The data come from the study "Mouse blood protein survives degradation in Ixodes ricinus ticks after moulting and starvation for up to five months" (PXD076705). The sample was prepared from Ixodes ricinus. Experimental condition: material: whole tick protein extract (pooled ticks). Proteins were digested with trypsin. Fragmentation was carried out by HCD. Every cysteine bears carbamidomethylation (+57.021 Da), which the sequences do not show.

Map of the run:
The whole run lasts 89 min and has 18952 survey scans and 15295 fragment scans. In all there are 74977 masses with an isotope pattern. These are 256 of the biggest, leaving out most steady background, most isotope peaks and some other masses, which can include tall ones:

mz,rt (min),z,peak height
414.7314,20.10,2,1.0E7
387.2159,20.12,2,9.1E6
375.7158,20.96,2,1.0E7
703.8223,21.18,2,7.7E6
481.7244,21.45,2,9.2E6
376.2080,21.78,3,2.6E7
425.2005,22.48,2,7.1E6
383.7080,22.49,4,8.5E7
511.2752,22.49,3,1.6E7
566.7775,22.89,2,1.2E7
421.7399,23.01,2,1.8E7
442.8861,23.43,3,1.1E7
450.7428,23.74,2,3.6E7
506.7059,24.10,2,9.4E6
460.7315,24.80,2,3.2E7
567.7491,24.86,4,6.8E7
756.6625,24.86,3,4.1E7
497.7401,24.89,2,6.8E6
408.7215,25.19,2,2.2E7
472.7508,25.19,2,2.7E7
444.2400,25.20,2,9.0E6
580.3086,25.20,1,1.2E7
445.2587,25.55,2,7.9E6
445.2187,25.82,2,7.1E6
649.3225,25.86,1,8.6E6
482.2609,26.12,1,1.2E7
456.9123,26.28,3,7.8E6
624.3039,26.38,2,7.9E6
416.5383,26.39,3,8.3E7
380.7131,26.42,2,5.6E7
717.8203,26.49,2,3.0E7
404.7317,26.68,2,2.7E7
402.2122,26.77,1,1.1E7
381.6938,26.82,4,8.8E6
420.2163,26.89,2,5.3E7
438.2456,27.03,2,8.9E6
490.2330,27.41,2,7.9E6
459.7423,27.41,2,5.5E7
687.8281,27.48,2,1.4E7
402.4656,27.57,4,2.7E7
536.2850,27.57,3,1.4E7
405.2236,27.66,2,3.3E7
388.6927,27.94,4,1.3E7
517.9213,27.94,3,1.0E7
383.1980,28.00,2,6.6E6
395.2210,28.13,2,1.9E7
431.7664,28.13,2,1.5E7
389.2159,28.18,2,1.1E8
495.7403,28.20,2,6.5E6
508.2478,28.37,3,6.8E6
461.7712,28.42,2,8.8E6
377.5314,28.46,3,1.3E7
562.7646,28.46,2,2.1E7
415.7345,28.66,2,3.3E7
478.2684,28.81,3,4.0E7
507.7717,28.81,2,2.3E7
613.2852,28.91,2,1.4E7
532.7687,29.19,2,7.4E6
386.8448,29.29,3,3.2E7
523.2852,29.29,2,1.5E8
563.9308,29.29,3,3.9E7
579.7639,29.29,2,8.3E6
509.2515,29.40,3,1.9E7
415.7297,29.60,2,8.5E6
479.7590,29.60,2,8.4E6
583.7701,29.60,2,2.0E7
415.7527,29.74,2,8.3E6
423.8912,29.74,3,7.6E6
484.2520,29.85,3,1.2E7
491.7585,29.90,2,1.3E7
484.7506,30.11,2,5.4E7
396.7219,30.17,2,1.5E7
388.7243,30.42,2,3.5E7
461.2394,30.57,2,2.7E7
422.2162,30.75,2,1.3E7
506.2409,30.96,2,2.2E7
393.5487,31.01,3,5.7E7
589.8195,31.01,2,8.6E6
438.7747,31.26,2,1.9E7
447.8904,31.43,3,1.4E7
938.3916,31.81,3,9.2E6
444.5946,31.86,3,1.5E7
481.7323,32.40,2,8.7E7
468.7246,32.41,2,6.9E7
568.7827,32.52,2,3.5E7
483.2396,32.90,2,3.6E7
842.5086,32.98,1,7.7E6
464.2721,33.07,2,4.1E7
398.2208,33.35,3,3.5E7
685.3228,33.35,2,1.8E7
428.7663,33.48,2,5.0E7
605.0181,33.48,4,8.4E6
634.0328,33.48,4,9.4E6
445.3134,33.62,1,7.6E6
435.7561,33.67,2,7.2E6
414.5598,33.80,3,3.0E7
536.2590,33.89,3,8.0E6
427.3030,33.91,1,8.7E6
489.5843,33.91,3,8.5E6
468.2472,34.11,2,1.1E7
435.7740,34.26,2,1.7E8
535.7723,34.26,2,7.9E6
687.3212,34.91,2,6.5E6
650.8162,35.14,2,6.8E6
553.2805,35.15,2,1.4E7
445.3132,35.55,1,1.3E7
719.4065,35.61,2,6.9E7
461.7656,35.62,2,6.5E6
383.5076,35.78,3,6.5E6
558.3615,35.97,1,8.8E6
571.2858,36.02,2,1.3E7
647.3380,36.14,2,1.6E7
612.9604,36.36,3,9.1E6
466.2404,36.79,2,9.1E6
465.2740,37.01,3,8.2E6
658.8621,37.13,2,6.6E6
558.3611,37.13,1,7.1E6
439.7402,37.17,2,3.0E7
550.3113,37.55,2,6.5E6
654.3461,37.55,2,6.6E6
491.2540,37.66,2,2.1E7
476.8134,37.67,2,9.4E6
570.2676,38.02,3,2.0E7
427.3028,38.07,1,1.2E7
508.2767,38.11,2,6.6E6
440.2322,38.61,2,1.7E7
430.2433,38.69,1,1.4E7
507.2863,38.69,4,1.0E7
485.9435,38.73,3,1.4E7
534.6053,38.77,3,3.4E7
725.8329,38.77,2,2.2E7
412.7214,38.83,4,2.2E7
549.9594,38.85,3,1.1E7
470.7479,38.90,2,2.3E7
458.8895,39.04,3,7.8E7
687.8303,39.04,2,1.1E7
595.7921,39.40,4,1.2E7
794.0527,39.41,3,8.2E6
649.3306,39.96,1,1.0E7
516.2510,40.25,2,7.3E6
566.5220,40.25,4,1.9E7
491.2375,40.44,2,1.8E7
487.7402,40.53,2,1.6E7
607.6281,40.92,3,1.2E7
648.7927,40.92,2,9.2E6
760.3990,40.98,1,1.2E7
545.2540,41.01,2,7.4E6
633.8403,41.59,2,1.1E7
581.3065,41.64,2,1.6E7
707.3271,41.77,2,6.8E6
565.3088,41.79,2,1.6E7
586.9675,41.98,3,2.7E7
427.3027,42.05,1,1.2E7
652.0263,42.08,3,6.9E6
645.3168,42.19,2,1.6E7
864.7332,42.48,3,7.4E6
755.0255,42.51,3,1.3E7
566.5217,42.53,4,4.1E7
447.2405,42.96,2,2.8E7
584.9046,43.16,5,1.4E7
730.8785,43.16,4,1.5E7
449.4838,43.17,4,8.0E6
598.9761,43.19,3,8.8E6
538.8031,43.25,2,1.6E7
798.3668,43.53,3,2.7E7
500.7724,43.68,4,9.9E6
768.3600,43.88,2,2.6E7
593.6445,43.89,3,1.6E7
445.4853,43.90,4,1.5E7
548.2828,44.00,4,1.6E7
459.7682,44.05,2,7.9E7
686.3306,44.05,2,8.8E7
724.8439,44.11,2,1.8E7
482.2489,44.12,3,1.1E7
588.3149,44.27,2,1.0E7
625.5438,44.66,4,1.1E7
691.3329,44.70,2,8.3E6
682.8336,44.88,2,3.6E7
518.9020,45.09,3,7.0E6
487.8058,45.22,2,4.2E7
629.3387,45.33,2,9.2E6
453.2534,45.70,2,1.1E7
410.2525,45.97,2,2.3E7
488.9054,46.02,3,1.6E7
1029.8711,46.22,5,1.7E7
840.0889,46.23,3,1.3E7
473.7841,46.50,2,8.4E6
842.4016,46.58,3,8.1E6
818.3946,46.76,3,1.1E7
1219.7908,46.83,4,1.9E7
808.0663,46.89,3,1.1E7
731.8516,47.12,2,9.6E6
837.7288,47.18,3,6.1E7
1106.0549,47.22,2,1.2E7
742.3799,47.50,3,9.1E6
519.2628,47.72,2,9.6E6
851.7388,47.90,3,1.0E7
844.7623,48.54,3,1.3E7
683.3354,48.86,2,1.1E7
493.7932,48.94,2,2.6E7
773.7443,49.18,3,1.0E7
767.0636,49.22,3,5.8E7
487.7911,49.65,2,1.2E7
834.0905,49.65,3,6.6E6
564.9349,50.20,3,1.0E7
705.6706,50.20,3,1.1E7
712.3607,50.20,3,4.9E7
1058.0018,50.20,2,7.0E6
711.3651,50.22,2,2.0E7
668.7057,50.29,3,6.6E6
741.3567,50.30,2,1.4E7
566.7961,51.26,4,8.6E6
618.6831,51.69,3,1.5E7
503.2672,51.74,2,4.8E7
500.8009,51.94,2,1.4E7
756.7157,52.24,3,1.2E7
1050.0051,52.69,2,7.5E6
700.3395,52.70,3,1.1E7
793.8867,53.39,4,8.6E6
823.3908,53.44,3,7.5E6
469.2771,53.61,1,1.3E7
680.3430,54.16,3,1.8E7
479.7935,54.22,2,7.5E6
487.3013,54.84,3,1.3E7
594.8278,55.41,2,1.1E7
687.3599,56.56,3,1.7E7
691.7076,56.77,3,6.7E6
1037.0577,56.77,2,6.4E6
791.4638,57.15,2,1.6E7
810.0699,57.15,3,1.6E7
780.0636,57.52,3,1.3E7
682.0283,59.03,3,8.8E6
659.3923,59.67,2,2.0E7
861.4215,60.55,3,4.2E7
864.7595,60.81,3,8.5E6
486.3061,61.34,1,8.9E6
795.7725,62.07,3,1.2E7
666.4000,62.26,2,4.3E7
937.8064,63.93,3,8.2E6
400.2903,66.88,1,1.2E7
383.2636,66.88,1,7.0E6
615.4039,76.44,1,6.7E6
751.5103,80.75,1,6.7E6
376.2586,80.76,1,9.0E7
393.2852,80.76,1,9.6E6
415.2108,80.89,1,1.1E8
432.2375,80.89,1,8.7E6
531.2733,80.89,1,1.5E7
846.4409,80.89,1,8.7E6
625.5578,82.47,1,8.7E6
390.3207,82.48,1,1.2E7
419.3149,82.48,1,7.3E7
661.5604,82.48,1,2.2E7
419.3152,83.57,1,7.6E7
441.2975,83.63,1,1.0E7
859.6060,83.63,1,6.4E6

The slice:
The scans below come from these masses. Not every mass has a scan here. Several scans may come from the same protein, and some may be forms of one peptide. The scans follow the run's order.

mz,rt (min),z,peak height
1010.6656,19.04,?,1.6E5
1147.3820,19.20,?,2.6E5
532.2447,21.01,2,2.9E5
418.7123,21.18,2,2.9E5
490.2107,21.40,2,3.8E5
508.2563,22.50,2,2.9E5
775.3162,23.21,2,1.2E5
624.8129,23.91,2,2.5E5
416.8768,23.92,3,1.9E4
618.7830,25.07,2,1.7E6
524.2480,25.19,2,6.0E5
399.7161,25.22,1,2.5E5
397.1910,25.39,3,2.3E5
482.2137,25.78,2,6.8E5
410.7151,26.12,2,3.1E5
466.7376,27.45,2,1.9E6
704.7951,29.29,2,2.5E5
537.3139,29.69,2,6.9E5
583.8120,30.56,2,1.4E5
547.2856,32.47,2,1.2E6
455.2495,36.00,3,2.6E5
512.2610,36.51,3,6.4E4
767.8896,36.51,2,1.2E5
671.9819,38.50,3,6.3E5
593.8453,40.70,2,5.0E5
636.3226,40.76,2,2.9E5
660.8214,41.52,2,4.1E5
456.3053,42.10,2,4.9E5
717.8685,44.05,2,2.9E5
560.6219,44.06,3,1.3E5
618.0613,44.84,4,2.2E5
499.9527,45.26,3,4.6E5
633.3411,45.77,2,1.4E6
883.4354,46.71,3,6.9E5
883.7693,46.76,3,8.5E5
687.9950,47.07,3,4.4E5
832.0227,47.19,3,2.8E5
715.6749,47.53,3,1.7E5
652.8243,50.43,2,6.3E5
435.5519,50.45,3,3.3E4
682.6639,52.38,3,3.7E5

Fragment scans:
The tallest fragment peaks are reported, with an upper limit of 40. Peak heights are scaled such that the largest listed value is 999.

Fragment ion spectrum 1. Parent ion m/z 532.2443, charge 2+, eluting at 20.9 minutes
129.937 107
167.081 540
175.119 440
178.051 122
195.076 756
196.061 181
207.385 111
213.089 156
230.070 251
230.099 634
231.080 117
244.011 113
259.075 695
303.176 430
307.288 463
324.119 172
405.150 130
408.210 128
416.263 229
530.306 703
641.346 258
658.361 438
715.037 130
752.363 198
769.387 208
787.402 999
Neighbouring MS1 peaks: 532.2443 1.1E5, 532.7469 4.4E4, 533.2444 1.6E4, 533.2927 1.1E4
Proposed sequence: EM[Oxidation]EQNLQR (0.99)
From: Putative myosin class i heavy chain (A0A131Y3Q3)
Peak assignments: y1 175.119; b2-CH4SO 213.089; b2-H2O 259.075; y2 303.176; y3 416.263; y4 530.306; y5 658.361; y6-H2O 769.387; y6 787.402

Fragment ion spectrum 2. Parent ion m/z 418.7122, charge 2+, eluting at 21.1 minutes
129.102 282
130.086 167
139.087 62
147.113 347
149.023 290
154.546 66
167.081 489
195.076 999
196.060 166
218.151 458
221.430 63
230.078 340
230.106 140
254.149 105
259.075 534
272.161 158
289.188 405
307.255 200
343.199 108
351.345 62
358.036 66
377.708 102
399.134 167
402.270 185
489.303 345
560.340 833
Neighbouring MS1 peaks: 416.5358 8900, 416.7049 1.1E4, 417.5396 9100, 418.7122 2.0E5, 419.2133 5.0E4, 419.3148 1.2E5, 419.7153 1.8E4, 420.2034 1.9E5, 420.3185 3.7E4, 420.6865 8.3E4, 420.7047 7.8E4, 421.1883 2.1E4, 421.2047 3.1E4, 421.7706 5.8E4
Proposed sequence: EM[Oxidation]ASLAAK (0.99)
From: Putative myosin class i heavy chain (A0A131Y3Q3)
Peak assignments: y1-H2O 129.102; y1-NH3 130.086; y1 147.113; y2 218.151; b2-H2O 259.075; y3-NH3 272.161; y3 289.188; internal ASLA 343.199; y4 402.270; y5 489.303; y6 560.340

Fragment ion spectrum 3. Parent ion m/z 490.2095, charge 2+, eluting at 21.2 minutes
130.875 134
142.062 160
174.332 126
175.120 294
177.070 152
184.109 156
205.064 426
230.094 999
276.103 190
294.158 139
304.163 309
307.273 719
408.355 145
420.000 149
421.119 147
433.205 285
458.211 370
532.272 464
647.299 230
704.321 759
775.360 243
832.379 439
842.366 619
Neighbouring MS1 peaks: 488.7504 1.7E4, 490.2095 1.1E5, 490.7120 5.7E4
Proposed sequence: M[Oxidation]GAGDVEER (0.99)
From: Putative myosin class i heavy chain (A0A131Y3Q3)
Peak assignments: y1 175.120; a2 177.070; b2 205.064; b3 276.103; y2 304.163; y3 433.205; precursor-CH4SO++ 458.211; y4 532.272; y5 647.299; y6 704.321; y7 775.360; y8 832.379

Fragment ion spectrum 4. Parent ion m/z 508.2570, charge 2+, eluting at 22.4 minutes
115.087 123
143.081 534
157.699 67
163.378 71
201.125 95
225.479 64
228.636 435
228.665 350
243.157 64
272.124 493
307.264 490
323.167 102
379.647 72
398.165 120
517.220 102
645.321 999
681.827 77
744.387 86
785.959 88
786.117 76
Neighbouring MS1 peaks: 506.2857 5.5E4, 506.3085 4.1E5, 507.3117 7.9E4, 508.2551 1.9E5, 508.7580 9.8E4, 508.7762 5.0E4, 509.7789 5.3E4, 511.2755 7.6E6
Proposed sequence: unidentified

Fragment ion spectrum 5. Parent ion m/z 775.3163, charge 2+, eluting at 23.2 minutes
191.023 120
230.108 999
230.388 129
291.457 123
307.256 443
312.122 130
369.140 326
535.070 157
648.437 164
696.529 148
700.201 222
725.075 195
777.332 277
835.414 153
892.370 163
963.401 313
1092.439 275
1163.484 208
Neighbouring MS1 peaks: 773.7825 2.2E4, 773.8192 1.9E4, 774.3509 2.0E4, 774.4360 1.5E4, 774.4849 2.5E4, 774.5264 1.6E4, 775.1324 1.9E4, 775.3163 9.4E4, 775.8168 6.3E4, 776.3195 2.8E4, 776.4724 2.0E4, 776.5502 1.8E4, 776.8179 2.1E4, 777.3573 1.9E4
Proposed sequence: EEQAEADGTEEGER (0.90)
From: Putative myosin class i heavy chain (A0A131Y3Q3)
Peak assignments: b3-H2O 369.140; y7 777.332; y8 892.370; y9 963.401; y10 1092.439; y11 1163.484

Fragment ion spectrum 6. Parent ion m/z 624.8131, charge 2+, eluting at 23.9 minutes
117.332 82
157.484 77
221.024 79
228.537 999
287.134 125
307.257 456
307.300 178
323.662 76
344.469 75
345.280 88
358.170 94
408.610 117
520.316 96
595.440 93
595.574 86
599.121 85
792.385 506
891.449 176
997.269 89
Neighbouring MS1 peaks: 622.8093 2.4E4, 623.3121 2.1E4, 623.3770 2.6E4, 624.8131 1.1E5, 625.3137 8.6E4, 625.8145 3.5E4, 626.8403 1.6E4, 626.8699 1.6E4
Proposed sequence: ATNAVGTASTEAR (0.90)
From: Putative titin (V5HSQ4)
Peak assignments: b3 287.134; b4 358.170; y8 792.385; y9 891.449

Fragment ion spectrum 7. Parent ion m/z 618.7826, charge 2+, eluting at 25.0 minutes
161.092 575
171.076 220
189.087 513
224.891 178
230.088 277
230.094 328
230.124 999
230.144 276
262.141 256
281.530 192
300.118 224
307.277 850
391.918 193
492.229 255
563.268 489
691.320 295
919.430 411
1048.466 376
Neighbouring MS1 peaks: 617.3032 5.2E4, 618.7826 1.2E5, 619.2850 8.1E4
Proposed sequence: TSEDLQATEDK (0.99)
From: Putative myosin class i heavy chain (A0A131Y3Q3)
Peak assignments: a2 161.092; b2-H2O 171.076; b2 189.087; y2 262.141; b3-H2O 300.118; y4 492.229; y5 563.268; y6 691.320; y8 919.430; y9 1048.466

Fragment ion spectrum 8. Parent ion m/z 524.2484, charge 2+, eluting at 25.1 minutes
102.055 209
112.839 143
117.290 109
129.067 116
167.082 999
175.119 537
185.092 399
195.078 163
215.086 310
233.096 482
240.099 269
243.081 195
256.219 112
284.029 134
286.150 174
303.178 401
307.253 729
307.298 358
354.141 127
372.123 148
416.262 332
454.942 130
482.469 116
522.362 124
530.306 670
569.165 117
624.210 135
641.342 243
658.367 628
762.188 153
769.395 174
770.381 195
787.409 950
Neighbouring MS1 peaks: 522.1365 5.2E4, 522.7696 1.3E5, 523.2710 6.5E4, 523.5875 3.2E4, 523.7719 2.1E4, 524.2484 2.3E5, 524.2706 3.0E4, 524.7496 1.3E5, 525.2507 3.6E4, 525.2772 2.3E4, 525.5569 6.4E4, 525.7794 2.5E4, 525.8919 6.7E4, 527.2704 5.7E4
Against scan 1, the neutral mass is about 15.99 Da lighter. Recurring here: that scan's y1, y2, y3, y4, y5 and y6.
Proposed sequence: EMEQNLQR (0.99)
From: Putative myosin class i heavy chain (A0A131Y3Q3)
Peak assignments: a1 102.055; y1 175.119; a2 233.096; b2-H2O 243.081; y2-NH3 286.150; y2 303.178; b3-H2O 372.123; y3 416.262; y4 530.306; y5-NH3 641.342; y5 658.367; y6-H2O 769.395; y6-NH3 770.381; y6 787.409

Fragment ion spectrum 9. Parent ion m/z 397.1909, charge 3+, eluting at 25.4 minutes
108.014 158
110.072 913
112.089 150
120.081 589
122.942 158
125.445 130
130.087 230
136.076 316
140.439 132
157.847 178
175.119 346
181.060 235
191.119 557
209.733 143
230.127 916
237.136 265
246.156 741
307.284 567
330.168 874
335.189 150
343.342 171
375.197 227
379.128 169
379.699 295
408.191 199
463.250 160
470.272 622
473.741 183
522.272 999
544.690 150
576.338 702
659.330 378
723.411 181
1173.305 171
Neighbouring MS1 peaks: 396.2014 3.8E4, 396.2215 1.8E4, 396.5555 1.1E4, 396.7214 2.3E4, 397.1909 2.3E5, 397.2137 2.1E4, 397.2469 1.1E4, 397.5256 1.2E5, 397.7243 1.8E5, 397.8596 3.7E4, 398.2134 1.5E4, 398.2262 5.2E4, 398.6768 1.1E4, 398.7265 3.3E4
Proposed sequence: ENSTVHFEAR (0.99)
From: Putative titin (V5HSQ4)
Peak assignments: Imm-H 110.072; Imm-R-NH3 112.089; Imm-F 120.081; y1 175.119; internal VH 237.136; y2 246.156; y5++ 330.168; y3 375.197; y6++ 379.699; b7++ 408.191; y8++ 473.741; y4 522.272; y5 659.330

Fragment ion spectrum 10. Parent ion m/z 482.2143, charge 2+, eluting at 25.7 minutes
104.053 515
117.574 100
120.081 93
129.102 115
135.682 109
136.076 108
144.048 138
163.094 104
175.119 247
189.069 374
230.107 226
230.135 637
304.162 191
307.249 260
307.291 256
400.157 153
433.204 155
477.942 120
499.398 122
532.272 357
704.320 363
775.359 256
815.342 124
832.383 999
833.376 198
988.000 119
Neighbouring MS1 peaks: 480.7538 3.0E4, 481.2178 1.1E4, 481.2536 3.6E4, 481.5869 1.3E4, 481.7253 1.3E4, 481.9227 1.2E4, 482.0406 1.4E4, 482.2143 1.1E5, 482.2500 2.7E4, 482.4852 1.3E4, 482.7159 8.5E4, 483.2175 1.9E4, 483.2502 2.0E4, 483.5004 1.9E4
Compared with scan 3, this peptide measures about 15.99 Da lighter. The peaks in common include scan 3's y1, y2, y3, y4, y6, y7 and y8. Shifted by that mass: that scan's b2 to 189.069.
Proposed sequence: MGAGDVEER (0.99)
From: Putative myosin class i heavy chain (A0A131Y3Q3)
Peak assignments: Imm-M 104.053; y1 175.119; b2 189.069; y2 304.162; y3 433.204; y4 532.272; y6 704.320; y7 775.359; y8 832.383

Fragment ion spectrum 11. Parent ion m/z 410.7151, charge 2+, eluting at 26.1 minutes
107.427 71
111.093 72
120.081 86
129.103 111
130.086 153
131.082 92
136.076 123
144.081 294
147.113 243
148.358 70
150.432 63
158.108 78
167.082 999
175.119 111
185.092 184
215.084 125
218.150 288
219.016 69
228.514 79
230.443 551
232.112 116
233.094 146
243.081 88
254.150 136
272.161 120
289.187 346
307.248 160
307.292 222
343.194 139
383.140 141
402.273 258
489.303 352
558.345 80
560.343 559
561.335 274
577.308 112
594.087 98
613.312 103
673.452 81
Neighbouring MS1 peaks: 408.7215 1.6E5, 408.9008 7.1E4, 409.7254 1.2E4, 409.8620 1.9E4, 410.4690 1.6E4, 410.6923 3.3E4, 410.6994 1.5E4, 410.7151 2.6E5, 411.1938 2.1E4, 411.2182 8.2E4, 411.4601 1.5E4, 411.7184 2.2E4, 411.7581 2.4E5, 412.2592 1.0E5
Compared with scan 2, this peptide measures about 15.99 Da lighter. Shared peaks include scan 2's y1, y2, y3, y4, y5 and y6.
Proposed sequence: EMASLAAK (0.99)
From: Putative myosin class i heavy chain (A0A131Y3Q3)
Peak assignments: y1-H2O 129.103; y1-NH3 130.086; y1 147.113; y2 218.150; a2 233.094; b2-H2O 243.081; y3-NH3 272.161; y3 289.187; y4 402.273; y5 489.303; y6 560.343

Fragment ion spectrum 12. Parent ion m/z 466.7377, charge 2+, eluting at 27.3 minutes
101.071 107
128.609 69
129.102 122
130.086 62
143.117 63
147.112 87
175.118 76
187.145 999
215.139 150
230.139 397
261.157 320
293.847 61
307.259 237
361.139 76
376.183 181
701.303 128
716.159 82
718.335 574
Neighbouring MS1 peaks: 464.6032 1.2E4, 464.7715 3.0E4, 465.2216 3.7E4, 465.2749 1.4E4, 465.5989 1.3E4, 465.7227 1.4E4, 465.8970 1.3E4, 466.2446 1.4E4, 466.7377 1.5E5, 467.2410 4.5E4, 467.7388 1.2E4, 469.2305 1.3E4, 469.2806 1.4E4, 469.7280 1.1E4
Proposed sequence: TLNDLDGGK (0.98)
From: Putative myosin class i heavy chain (A0A131Y3Q3)
Peak assignments: y1-H2O 129.102; y1-NH3 130.086; y1 147.112; a2 187.145; b2 215.139; y3 261.157; y4 376.183; y7-NH3 701.303; y7 718.335

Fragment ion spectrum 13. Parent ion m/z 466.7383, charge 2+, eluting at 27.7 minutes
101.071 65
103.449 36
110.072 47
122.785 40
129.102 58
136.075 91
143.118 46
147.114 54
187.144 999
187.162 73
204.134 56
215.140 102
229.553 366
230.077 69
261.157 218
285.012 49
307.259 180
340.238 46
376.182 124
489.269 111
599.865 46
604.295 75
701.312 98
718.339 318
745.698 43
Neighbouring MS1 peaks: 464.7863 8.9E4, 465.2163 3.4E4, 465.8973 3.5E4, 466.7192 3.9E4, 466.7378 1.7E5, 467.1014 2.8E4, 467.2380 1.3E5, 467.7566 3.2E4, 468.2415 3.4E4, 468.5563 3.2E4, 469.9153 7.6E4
The same precursor as scan 12 and at about the same time. Recurring here: that scan's b2, y1, y3, y4 and y7.
Proposed sequence: TLNDLDGGK (0.99)
From: Putative myosin class i heavy chain (A0A131Y3Q3)
Peak assignments: y1-H2O 129.102; y1 147.114; a2 187.144; y2 204.134; b2 215.140; internal ND 230.077; y3 261.157; y4 376.182; y5 489.269; y6 604.295; y7-NH3 701.312; y7 718.339

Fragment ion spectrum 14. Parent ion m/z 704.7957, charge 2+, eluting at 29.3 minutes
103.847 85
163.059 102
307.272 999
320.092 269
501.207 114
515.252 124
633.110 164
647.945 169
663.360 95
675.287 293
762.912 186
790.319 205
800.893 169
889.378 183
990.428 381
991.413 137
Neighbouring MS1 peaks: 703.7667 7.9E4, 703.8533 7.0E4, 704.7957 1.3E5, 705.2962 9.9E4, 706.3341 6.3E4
Proposed sequence: GDM[Oxidation]VTVDCPGGER (0.99)
From: Putative myosin class i heavy chain (A0A131Y3Q3)
Peak assignments: b3 320.092; y5 515.252; y6 675.287; y7 790.319; y8 889.378; y9 990.428

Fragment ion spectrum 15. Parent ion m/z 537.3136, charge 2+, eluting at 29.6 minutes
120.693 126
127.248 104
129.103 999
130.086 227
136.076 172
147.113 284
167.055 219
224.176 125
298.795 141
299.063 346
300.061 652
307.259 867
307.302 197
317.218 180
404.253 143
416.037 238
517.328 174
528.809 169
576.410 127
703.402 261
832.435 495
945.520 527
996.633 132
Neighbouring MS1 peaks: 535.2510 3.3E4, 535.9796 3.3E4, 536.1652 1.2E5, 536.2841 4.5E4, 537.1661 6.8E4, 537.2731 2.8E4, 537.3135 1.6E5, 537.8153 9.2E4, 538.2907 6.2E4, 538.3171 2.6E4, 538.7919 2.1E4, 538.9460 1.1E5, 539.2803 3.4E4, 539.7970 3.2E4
Proposed sequence: KLEGEISGLK (0.99)
From: Putative myosin class i heavy chain (A0A131Y3Q3)
Peak assignments: y1-H2O 129.103; y1-NH3 130.086; y1 147.113; b2-H2O 224.176; y3 317.218; y4 404.253; y5 517.328; precursor-NH3++ 528.809; y7 703.402; y8 832.435; y9 945.520

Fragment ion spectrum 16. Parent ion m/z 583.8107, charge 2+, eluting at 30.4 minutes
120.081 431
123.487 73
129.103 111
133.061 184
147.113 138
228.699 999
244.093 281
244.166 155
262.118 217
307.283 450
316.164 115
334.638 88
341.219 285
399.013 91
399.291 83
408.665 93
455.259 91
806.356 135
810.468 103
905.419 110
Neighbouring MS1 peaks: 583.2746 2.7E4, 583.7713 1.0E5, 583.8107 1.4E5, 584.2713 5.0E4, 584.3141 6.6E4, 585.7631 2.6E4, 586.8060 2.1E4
Proposed sequence: DQLQQVNPPK (0.99)
From: Putative myosin class i heavy chain (A0A131Y3Q3)
Peak assignments: y1-H2O 129.103; y1 147.113; b2 244.093; y2 244.166; y3 341.219; y4 455.259

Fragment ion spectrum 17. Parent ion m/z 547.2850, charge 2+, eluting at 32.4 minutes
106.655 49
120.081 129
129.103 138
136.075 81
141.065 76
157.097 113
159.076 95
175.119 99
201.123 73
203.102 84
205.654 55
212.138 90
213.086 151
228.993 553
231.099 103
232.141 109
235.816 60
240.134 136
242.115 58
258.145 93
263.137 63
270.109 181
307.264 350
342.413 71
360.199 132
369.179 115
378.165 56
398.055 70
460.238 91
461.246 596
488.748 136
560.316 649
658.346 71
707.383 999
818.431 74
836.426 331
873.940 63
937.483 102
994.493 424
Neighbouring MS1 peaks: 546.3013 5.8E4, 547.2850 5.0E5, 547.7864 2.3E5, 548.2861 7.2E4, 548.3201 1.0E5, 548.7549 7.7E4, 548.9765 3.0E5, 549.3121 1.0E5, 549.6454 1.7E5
Proposed sequence: VGTEFVTQGR (0.99)
From: Putative myosin class i heavy chain (A0A131Y3Q3)
Peak assignments: Imm-F 120.081; a2 129.103; internal GT-H2O 141.065; b2 157.097; internal GT 159.076; y1 175.119; internal VT 201.123; internal TE-CO 203.102; internal TE-H2O 213.086; internal TE 231.099; y2 232.141; b3-H2O 240.134; b3 258.145; y3 360.199; b4-H2O 369.179; internal TEF 378.165; y8-H2O++ 460.238; y4 461.246; y9-H2O++ 488.748; y5 560.316; y6 707.383; y7 836.426; y8 937.483; y9 994.493

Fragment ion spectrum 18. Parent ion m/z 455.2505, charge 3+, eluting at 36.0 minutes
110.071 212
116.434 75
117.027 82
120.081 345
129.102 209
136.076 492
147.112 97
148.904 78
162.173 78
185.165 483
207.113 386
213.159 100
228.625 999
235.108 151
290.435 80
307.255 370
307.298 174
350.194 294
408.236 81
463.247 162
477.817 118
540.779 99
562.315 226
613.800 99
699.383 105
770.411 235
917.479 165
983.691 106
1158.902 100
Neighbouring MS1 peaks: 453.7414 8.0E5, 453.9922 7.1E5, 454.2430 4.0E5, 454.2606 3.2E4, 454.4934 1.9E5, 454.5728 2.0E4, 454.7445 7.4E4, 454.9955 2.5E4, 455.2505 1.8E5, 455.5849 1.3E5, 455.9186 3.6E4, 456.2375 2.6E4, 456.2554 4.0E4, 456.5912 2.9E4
Proposed sequence: VIAYFAHVGATSK (0.99)
From: Putative myosin class i heavy chain (A0A131Y3Q3)
Peak assignments: Imm-H 110.071; Imm-F 120.081; y1-H2O 129.102; Imm-Y 136.076; y1 147.112; a2 185.165; internal AY-CO 207.113; b2 213.159; internal AY 235.108; y7++ 350.194; y5 463.247; y10++ 540.779; y6 562.315; y7 699.383; y8 770.411; y9 917.479

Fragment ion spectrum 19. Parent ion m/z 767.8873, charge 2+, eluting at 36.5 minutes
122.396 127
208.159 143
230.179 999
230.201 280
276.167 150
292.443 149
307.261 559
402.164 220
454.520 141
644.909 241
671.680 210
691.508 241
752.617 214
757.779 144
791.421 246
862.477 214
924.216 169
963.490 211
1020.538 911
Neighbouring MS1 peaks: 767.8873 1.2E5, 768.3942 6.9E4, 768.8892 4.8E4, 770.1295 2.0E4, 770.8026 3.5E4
Proposed sequence: ATNDLGTAETTATLR (0.90)
From: Putative titin (V5HSQ4)
Peak assignments: b4 402.164; y7 791.421; y8 862.477; y10 1020.538

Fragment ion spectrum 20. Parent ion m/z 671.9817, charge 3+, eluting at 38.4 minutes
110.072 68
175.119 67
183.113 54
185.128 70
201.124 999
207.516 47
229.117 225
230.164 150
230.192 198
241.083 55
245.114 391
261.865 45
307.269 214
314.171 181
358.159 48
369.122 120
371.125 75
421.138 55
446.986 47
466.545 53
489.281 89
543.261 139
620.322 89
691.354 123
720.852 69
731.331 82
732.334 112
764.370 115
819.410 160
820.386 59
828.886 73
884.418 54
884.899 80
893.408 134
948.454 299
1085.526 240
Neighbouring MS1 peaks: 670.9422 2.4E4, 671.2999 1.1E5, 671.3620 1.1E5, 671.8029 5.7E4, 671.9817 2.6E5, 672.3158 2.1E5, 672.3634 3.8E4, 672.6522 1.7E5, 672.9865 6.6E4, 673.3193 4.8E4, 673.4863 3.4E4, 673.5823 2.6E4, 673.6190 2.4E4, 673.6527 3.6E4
Proposed sequence: DLEESNLQHEQAMSNLR (0.99)
From: Putative myosin class i heavy chain (A0A131Y3Q3)
Peak assignments: Imm-H 110.072; y1 175.119; a2 201.124; b2 229.117; b3 358.159; y4 489.281; y9++ 543.261; y5 620.322; y6 691.354; y12++ 720.852; y13++ 764.370; y7 819.410; y14-NH3++ 820.386; y14++ 828.886; y15-H2O++ 884.418; y15-NH3++ 884.899; y15++ 893.408; y8 948.454; y9 1085.526

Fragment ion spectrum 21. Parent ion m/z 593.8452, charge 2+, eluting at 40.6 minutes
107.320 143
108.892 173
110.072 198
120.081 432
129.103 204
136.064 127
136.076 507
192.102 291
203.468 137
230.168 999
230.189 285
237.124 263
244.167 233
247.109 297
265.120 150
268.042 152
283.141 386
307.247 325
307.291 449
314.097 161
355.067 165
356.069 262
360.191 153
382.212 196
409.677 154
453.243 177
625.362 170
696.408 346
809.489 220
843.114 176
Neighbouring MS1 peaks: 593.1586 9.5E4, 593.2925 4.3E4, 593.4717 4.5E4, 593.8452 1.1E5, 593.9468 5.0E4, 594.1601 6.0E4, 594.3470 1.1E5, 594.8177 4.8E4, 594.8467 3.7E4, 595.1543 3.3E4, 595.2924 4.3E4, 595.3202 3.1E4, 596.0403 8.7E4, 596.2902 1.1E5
Proposed sequence: YTILAPNAVPK (0.99)
From: Putative myosin class i heavy chain (A0A131Y3Q3)
Peak assignments: y1-H2O 129.103; Imm-Y 136.076; a2 237.124; y2 244.167; b2-H2O 247.109; b2 265.120; internal APN 283.141; b3-H2O 360.191; internal PNAV 382.212; y6 625.362; y7 696.408; y8 809.489

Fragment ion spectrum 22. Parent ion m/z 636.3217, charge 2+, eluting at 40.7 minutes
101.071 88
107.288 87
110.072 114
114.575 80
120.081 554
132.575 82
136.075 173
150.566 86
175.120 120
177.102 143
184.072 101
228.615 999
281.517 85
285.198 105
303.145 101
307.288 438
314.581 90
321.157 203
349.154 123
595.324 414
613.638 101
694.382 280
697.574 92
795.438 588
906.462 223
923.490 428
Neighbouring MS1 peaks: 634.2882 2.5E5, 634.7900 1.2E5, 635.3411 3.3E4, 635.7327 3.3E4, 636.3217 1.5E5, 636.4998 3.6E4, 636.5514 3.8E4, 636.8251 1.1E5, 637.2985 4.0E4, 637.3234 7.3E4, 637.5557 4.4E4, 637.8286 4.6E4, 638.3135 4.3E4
Proposed sequence: GSGFQTVSGLYR (0.90)
From: Putative myosin class i heavy chain (A0A131Y3Q3)
Peak assignments: Imm-Q 101.071; Imm-F 120.081; Imm-Y 136.075; y1 175.120; b3-H2O 184.072; y2-NH3 321.157; b4 349.154; y5 595.324; y6 694.382; y7 795.438; y8-NH3 906.462; y8 923.490

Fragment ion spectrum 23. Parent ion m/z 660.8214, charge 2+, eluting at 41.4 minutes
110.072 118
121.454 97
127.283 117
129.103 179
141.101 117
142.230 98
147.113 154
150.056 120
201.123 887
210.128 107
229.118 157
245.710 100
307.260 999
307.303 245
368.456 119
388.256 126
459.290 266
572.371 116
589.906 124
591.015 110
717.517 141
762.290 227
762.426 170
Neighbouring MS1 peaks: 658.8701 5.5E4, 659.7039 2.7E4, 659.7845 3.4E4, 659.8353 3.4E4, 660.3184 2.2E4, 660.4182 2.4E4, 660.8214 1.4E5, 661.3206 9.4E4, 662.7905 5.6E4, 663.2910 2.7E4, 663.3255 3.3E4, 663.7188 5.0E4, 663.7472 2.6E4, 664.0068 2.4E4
Proposed sequence: DIEDM[Oxidation]ELALQK (0.99)
From: Putative myosin class i heavy chain (A0A131Y3Q3)
Peak assignments: y1-H2O 129.103; y1 147.113; a2 201.123; b2 229.118; y3 388.256; y4 459.290; y5 572.371

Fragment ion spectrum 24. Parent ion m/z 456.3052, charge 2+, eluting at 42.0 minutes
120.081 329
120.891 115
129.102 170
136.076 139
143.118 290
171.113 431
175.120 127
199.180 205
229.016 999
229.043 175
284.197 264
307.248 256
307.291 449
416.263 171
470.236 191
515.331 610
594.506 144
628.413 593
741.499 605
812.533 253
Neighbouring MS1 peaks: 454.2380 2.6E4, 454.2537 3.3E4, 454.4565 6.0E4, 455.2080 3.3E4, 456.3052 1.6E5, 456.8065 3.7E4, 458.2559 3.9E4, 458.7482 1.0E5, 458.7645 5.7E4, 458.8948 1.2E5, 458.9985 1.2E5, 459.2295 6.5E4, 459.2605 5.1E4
Proposed sequence: VALLVIQR (0.99)
From: Putative myosin class i heavy chain (A0A131Y3Q3)
Peak assignments: a2 143.118; b2 171.113; y1 175.120; b3 284.197; y3 416.263; y4 515.331; y5 628.413; y6 741.499; y7 812.533

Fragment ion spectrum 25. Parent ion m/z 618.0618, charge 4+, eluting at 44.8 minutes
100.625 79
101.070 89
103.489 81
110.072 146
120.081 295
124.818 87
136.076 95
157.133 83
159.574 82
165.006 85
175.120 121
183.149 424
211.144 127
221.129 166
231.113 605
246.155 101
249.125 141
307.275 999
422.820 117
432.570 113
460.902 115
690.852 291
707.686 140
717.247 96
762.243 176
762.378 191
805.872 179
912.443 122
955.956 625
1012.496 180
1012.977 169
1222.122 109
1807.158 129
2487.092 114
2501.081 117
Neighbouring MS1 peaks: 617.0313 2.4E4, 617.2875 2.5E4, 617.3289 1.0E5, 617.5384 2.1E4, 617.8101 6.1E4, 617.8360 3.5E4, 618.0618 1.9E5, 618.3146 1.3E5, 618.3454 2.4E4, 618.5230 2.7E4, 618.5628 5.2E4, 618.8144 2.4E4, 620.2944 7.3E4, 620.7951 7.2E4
Proposed sequence: FTVPLSNVDDLREGDNAHLEAR picked at isotope +1 (0.90)
From: Putative titin (V5HSQ4)
Peak assignments: Imm-H 110.072; Imm-F 120.081; y1 175.120; internal PL-CO 183.149; internal PL 211.144; a2 221.129; b2-H2O 231.113; y2 246.155; b2 249.125; y12+++ 460.902; y12++ 690.852; y19+++ 707.686; y14++ 805.872; y16++ 912.443; y17++ 955.956; y18++ 1012.496

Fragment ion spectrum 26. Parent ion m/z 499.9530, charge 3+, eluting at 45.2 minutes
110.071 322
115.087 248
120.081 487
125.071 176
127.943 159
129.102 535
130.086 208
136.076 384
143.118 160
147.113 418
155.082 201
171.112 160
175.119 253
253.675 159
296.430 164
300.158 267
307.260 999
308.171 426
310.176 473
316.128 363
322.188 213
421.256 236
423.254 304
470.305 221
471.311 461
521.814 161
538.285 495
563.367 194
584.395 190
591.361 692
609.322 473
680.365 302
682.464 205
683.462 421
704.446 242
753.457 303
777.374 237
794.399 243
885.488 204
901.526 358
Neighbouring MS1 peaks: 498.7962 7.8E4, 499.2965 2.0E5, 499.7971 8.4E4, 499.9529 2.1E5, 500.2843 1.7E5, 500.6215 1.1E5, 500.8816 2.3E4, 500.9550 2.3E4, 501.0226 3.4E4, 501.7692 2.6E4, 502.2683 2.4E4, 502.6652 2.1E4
Proposed sequence: VAHLLGLNAADLYK (0.99)
From: Putative myosin class i heavy chain (A0A131Y3Q3)
Peak assignments: Imm-H 110.071; y1-H2O 129.102; y1-NH3 130.086; Imm-Y 136.076; a2 143.118; y1 147.113; b2 171.112; b3 308.171; y2 310.176; internal AHL 322.188; b4 421.256; y3 423.254; y4 538.285; a6 563.367; b6 591.361; y5 609.322; y6 680.365; b7 704.446; y7-NH3 777.374; y7 794.399

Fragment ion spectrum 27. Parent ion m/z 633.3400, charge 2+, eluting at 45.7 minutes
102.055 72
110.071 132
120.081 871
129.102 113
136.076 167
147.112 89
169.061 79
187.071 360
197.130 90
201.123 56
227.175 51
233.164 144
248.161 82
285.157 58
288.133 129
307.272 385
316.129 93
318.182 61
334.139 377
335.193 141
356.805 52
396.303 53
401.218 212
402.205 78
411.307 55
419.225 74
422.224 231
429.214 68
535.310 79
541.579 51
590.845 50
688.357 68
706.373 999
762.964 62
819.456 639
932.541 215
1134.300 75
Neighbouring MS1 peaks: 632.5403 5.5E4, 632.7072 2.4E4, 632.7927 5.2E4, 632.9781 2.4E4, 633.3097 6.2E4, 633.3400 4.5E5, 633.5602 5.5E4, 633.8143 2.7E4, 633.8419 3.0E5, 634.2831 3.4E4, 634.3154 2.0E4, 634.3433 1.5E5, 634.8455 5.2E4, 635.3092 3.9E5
Proposed sequence: EGFILGNISSTK (0.99)
From: Putative myosin class i heavy chain (A0A131Y3Q3)
Peak assignments: a1 102.055; Imm-F 120.081; y1-H2O 129.102; y1 147.112; b2-H2O 169.061; b2 187.071; internal IS 201.123; internal IL 227.175; y2 248.161; internal LGN 285.157; b3-H2O 316.129; internal GFI 318.182; b3 334.139; y3 335.193; y4 422.224; b4-H2O 429.214; y5 535.310; y7-H2O 688.357; y7 706.373; y8 819.456; y9 932.541

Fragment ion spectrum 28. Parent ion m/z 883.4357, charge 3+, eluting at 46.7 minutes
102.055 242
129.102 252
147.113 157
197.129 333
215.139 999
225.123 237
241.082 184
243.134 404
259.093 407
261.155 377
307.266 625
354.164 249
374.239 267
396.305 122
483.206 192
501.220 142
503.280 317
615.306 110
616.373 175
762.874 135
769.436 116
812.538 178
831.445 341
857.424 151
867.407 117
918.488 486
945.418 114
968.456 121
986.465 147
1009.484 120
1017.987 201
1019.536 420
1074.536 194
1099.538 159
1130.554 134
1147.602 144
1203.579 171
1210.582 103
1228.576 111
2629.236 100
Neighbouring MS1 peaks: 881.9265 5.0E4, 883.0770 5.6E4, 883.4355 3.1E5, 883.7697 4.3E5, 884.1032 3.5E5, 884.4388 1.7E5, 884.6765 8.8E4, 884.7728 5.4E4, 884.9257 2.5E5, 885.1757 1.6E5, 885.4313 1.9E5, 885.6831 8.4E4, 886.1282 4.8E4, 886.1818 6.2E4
Proposed sequence: EIEELSERLEESGGATSSQIELNK (0.99)
From: Putative myosin class i heavy chain (A0A131Y3Q3)
Peak assignments: a1 102.055; y1-H2O 129.102; y1 147.113; a2 215.139; b2-H2O 225.123; internal EE-H2O 241.082; b2 243.134; internal EE 259.093; y2 261.155; b3-H2O 354.164; y3 374.239; b4-H2O 483.206; b4 501.220; y4 503.280; y5 616.373; y7 831.445; y8 918.488; b8-H2O 968.456; b8 986.465; y19-NH3++ 1009.484; y19++ 1017.987; y9 1019.536; y20++ 1074.536; y11-NH3 1130.554; y11 1147.602; y22++ 1203.579; b10-H2O 1210.582

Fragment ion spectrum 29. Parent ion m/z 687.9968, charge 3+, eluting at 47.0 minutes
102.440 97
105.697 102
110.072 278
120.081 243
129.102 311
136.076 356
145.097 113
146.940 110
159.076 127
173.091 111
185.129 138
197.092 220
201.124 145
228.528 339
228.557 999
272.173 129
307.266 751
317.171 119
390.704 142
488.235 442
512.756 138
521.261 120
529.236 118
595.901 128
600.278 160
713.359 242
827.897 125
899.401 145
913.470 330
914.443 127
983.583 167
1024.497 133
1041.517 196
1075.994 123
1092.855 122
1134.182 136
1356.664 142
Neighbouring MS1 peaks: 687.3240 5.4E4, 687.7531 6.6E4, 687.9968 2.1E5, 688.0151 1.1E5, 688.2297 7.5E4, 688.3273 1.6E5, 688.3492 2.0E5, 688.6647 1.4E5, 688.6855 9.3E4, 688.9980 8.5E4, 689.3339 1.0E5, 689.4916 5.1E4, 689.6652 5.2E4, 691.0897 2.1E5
Proposed sequence: ATM[Oxidation]SAEVSDLQSLLDHSNK (0.90)
From: Putative myosin class i heavy chain (A0A131Y3Q3)
Peak assignments: Imm-H 110.072; y1-H2O 129.102; a2 145.097; b2 173.091; y9-NH3++ 512.756; y9++ 521.261; y5 600.278; y6 713.359; y8 913.470; y9-NH3 1024.497; y9 1041.517; y12 1356.664

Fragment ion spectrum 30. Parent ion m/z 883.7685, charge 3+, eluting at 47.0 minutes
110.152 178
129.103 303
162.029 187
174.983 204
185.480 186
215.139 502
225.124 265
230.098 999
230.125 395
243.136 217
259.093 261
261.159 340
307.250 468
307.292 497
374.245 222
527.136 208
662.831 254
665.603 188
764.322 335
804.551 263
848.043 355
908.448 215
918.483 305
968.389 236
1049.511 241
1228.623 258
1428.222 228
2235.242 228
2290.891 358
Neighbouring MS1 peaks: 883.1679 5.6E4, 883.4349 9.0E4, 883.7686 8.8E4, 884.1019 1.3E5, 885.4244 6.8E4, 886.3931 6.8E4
Proposed sequence: EIEELSERLEESGGATSSQIELNK picked at isotope +1 (0.60)
From: Putative myosin class i heavy chain (A0A131Y3Q3), if the peptide is right
Peak assignments: y1-H2O 129.103; a2 215.139; b2-H2O 225.124; b2 243.136; y2 261.159; y3 374.245; y8 918.483; b10 1228.623

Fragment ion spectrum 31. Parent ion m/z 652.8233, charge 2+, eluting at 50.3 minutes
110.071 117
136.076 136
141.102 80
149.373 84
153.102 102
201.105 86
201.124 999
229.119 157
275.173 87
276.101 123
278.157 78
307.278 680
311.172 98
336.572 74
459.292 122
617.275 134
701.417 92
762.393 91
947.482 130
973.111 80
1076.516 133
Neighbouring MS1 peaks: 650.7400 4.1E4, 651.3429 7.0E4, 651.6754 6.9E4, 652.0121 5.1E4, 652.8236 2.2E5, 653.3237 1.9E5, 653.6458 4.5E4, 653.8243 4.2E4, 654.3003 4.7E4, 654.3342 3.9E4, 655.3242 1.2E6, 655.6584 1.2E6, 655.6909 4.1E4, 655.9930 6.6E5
Proposed sequence: DIEDMELALQK (0.99)
From: Putative myosin class i heavy chain (A0A131Y3Q3)
Peak assignments: a2 201.124; b2 229.119; y2 275.173; y4 459.292; y6 701.417; y8 947.482; y9 1076.516

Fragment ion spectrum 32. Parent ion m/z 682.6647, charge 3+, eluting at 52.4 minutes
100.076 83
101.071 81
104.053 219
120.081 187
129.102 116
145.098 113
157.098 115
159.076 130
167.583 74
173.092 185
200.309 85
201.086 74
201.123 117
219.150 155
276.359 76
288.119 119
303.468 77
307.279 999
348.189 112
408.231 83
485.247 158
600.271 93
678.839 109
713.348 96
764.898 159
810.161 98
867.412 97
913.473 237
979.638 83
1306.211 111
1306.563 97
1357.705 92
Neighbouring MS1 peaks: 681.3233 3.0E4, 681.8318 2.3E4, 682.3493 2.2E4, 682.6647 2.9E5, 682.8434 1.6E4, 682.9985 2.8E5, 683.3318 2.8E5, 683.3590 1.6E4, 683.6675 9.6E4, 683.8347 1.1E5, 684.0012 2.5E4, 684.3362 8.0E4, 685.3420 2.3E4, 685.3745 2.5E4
Relative to scan 29, this peptide measures about 16.00 Da lighter. Shared peaks include that scan's b2, y5, y6 and y8.
Proposed sequence: ATMSAEVSDLQSLLDHSNK (0.90)
From: Putative myosin class i heavy chain (A0A131Y3Q3)
Peak assignments: Imm-Q 101.071; Imm-M 104.053; y1-H2O 129.102; a2 145.098; b2 173.092; internal SAE 288.119; y3 348.189; y4 485.247; y5 600.271; y12++ 678.839; y6 713.348; y8 913.473

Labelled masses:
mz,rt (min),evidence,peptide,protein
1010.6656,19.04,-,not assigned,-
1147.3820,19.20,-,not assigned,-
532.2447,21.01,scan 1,EM[Oxidation]EQNLQR,Putative myosin class i heavy chain (A0A131Y3Q3)
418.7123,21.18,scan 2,EM[Oxidation]ASLAAK,Putative myosin class i heavy chain (A0A131Y3Q3)
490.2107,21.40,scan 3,M[Oxidation]GAGDVEER,Putative myosin class i heavy chain (A0A131Y3Q3)
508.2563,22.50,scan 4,not assigned,-
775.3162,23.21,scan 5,EEQAEADGTEEGER,Putative myosin class i heavy chain (A0A131Y3Q3)
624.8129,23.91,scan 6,ATNAVGTASTEAR,Putative titin (V5HSQ4)
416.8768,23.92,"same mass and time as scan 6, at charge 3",ATNAVGTASTEAR,Putative titin (V5HSQ4)
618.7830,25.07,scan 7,TSEDLQATEDK,Putative myosin class i heavy chain (A0A131Y3Q3)
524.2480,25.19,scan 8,EMEQNLQR,Putative myosin class i heavy chain (A0A131Y3Q3)
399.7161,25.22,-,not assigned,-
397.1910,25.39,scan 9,ENSTVHFEAR,Putative titin (V5HSQ4)
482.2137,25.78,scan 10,MGAGDVEER,Putative myosin class i heavy chain (A0A131Y3Q3)
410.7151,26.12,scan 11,EMASLAAK,Putative myosin class i heavy chain (A0A131Y3Q3)
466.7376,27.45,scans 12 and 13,TLNDLDGGK,Putative myosin class i heavy chain (A0A131Y3Q3)
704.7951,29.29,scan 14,GDM[Oxidation]VTVDCPGGER,Putative myosin class i heavy chain (A0A131Y3Q3)
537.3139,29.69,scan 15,KLEGEISGLK,Putative myosin class i heavy chain (A0A131Y3Q3)
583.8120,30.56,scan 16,DQLQQVNPPK,Putative myosin class i heavy chain (A0A131Y3Q3)
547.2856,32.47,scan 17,VGTEFVTQGR,Putative myosin class i heavy chain (A0A131Y3Q3)
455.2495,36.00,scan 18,VIAYFAHVGATSK,Putative myosin class i heavy chain (A0A131Y3Q3)
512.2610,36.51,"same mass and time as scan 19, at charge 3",ATNDLGTAETTATLR,Putative titin (V5HSQ4)
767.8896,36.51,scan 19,ATNDLGTAETTATLR,Putative titin (V5HSQ4)
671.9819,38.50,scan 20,DLEESNLQHEQAMSNLR,Putative myosin class i heavy chain (A0A131Y3Q3)
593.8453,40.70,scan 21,YTILAPNAVPK,Putative myosin class i heavy chain (A0A131Y3Q3)
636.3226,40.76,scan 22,GSGFQTVSGLYR,Putative myosin class i heavy chain (A0A131Y3Q3)
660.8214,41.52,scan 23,DIEDM[Oxidation]ELALQK,Putative myosin class i heavy chain (A0A131Y3Q3)
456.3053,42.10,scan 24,VALLVIQR,Putative myosin class i heavy chain (A0A131Y3Q3)
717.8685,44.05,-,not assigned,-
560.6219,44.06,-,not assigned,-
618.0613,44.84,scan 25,FTVPLSNVDDLREGDNAHLEAR picked at isotope +1,Putative titin (V5HSQ4)
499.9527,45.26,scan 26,VAHLLGLNAADLYK,Putative myosin class i heavy chain (A0A131Y3Q3)
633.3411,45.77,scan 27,EGFILGNISSTK,Putative myosin class i heavy chain (A0A131Y3Q3)
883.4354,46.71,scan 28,EIEELSERLEESGGATSSQIELNK,Putative myosin class i heavy chain (A0A131Y3Q3)
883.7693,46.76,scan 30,EIEELSERLEESGGATSSQIELNK picked at isotope +1 (uncertain),"Putative myosin class i heavy chain (A0A131Y3Q3), if the peptide is right"
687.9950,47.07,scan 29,ATM[Oxidation]SAEVSDLQSLLDHSNK,Putative myosin class i heavy chain (A0A131Y3Q3)
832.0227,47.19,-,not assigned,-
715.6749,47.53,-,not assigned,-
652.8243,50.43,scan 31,DIEDMELALQK,Putative myosin class i heavy chain (A0A131Y3Q3)
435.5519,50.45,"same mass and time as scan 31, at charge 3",DIEDMELALQK,Putative myosin class i heavy chain (A0A131Y3Q3)
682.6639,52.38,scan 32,ATMSAEVSDLQSLLDHSNK,Putative myosin class i heavy chain (A0A131Y3Q3)

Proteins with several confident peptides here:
- Scans 1, 2, 3, 5, 7, 8, 10, 11, 12, 13, 14, 15, 16, 17, 18, 20, 21, 22, 23, 24, 26, 27, 28, 29, 31 and 32: 20 peptides of Putative myosin class i heavy chain (A0A131Y3Q3). These scans cover residues 39-63, 68-77, 185-197, 364-391, 400-409, 637-648, 718-728, 804-811, 891-899, 937-946, 948-958, 1001-1011, 1070-1077, 1081-1088, 1137-1160, 1172-1188, 1217-1235 and 1264-1272 of its 1939 residues. Scan 30 may belong here too.
- Scans 6, 9, 19 and 25: 4 peptides of Putative titin (V5HSQ4). These scans cover residues 730-739, 793-805, 2127-2141 and 3235-3256 of its 4465 residues.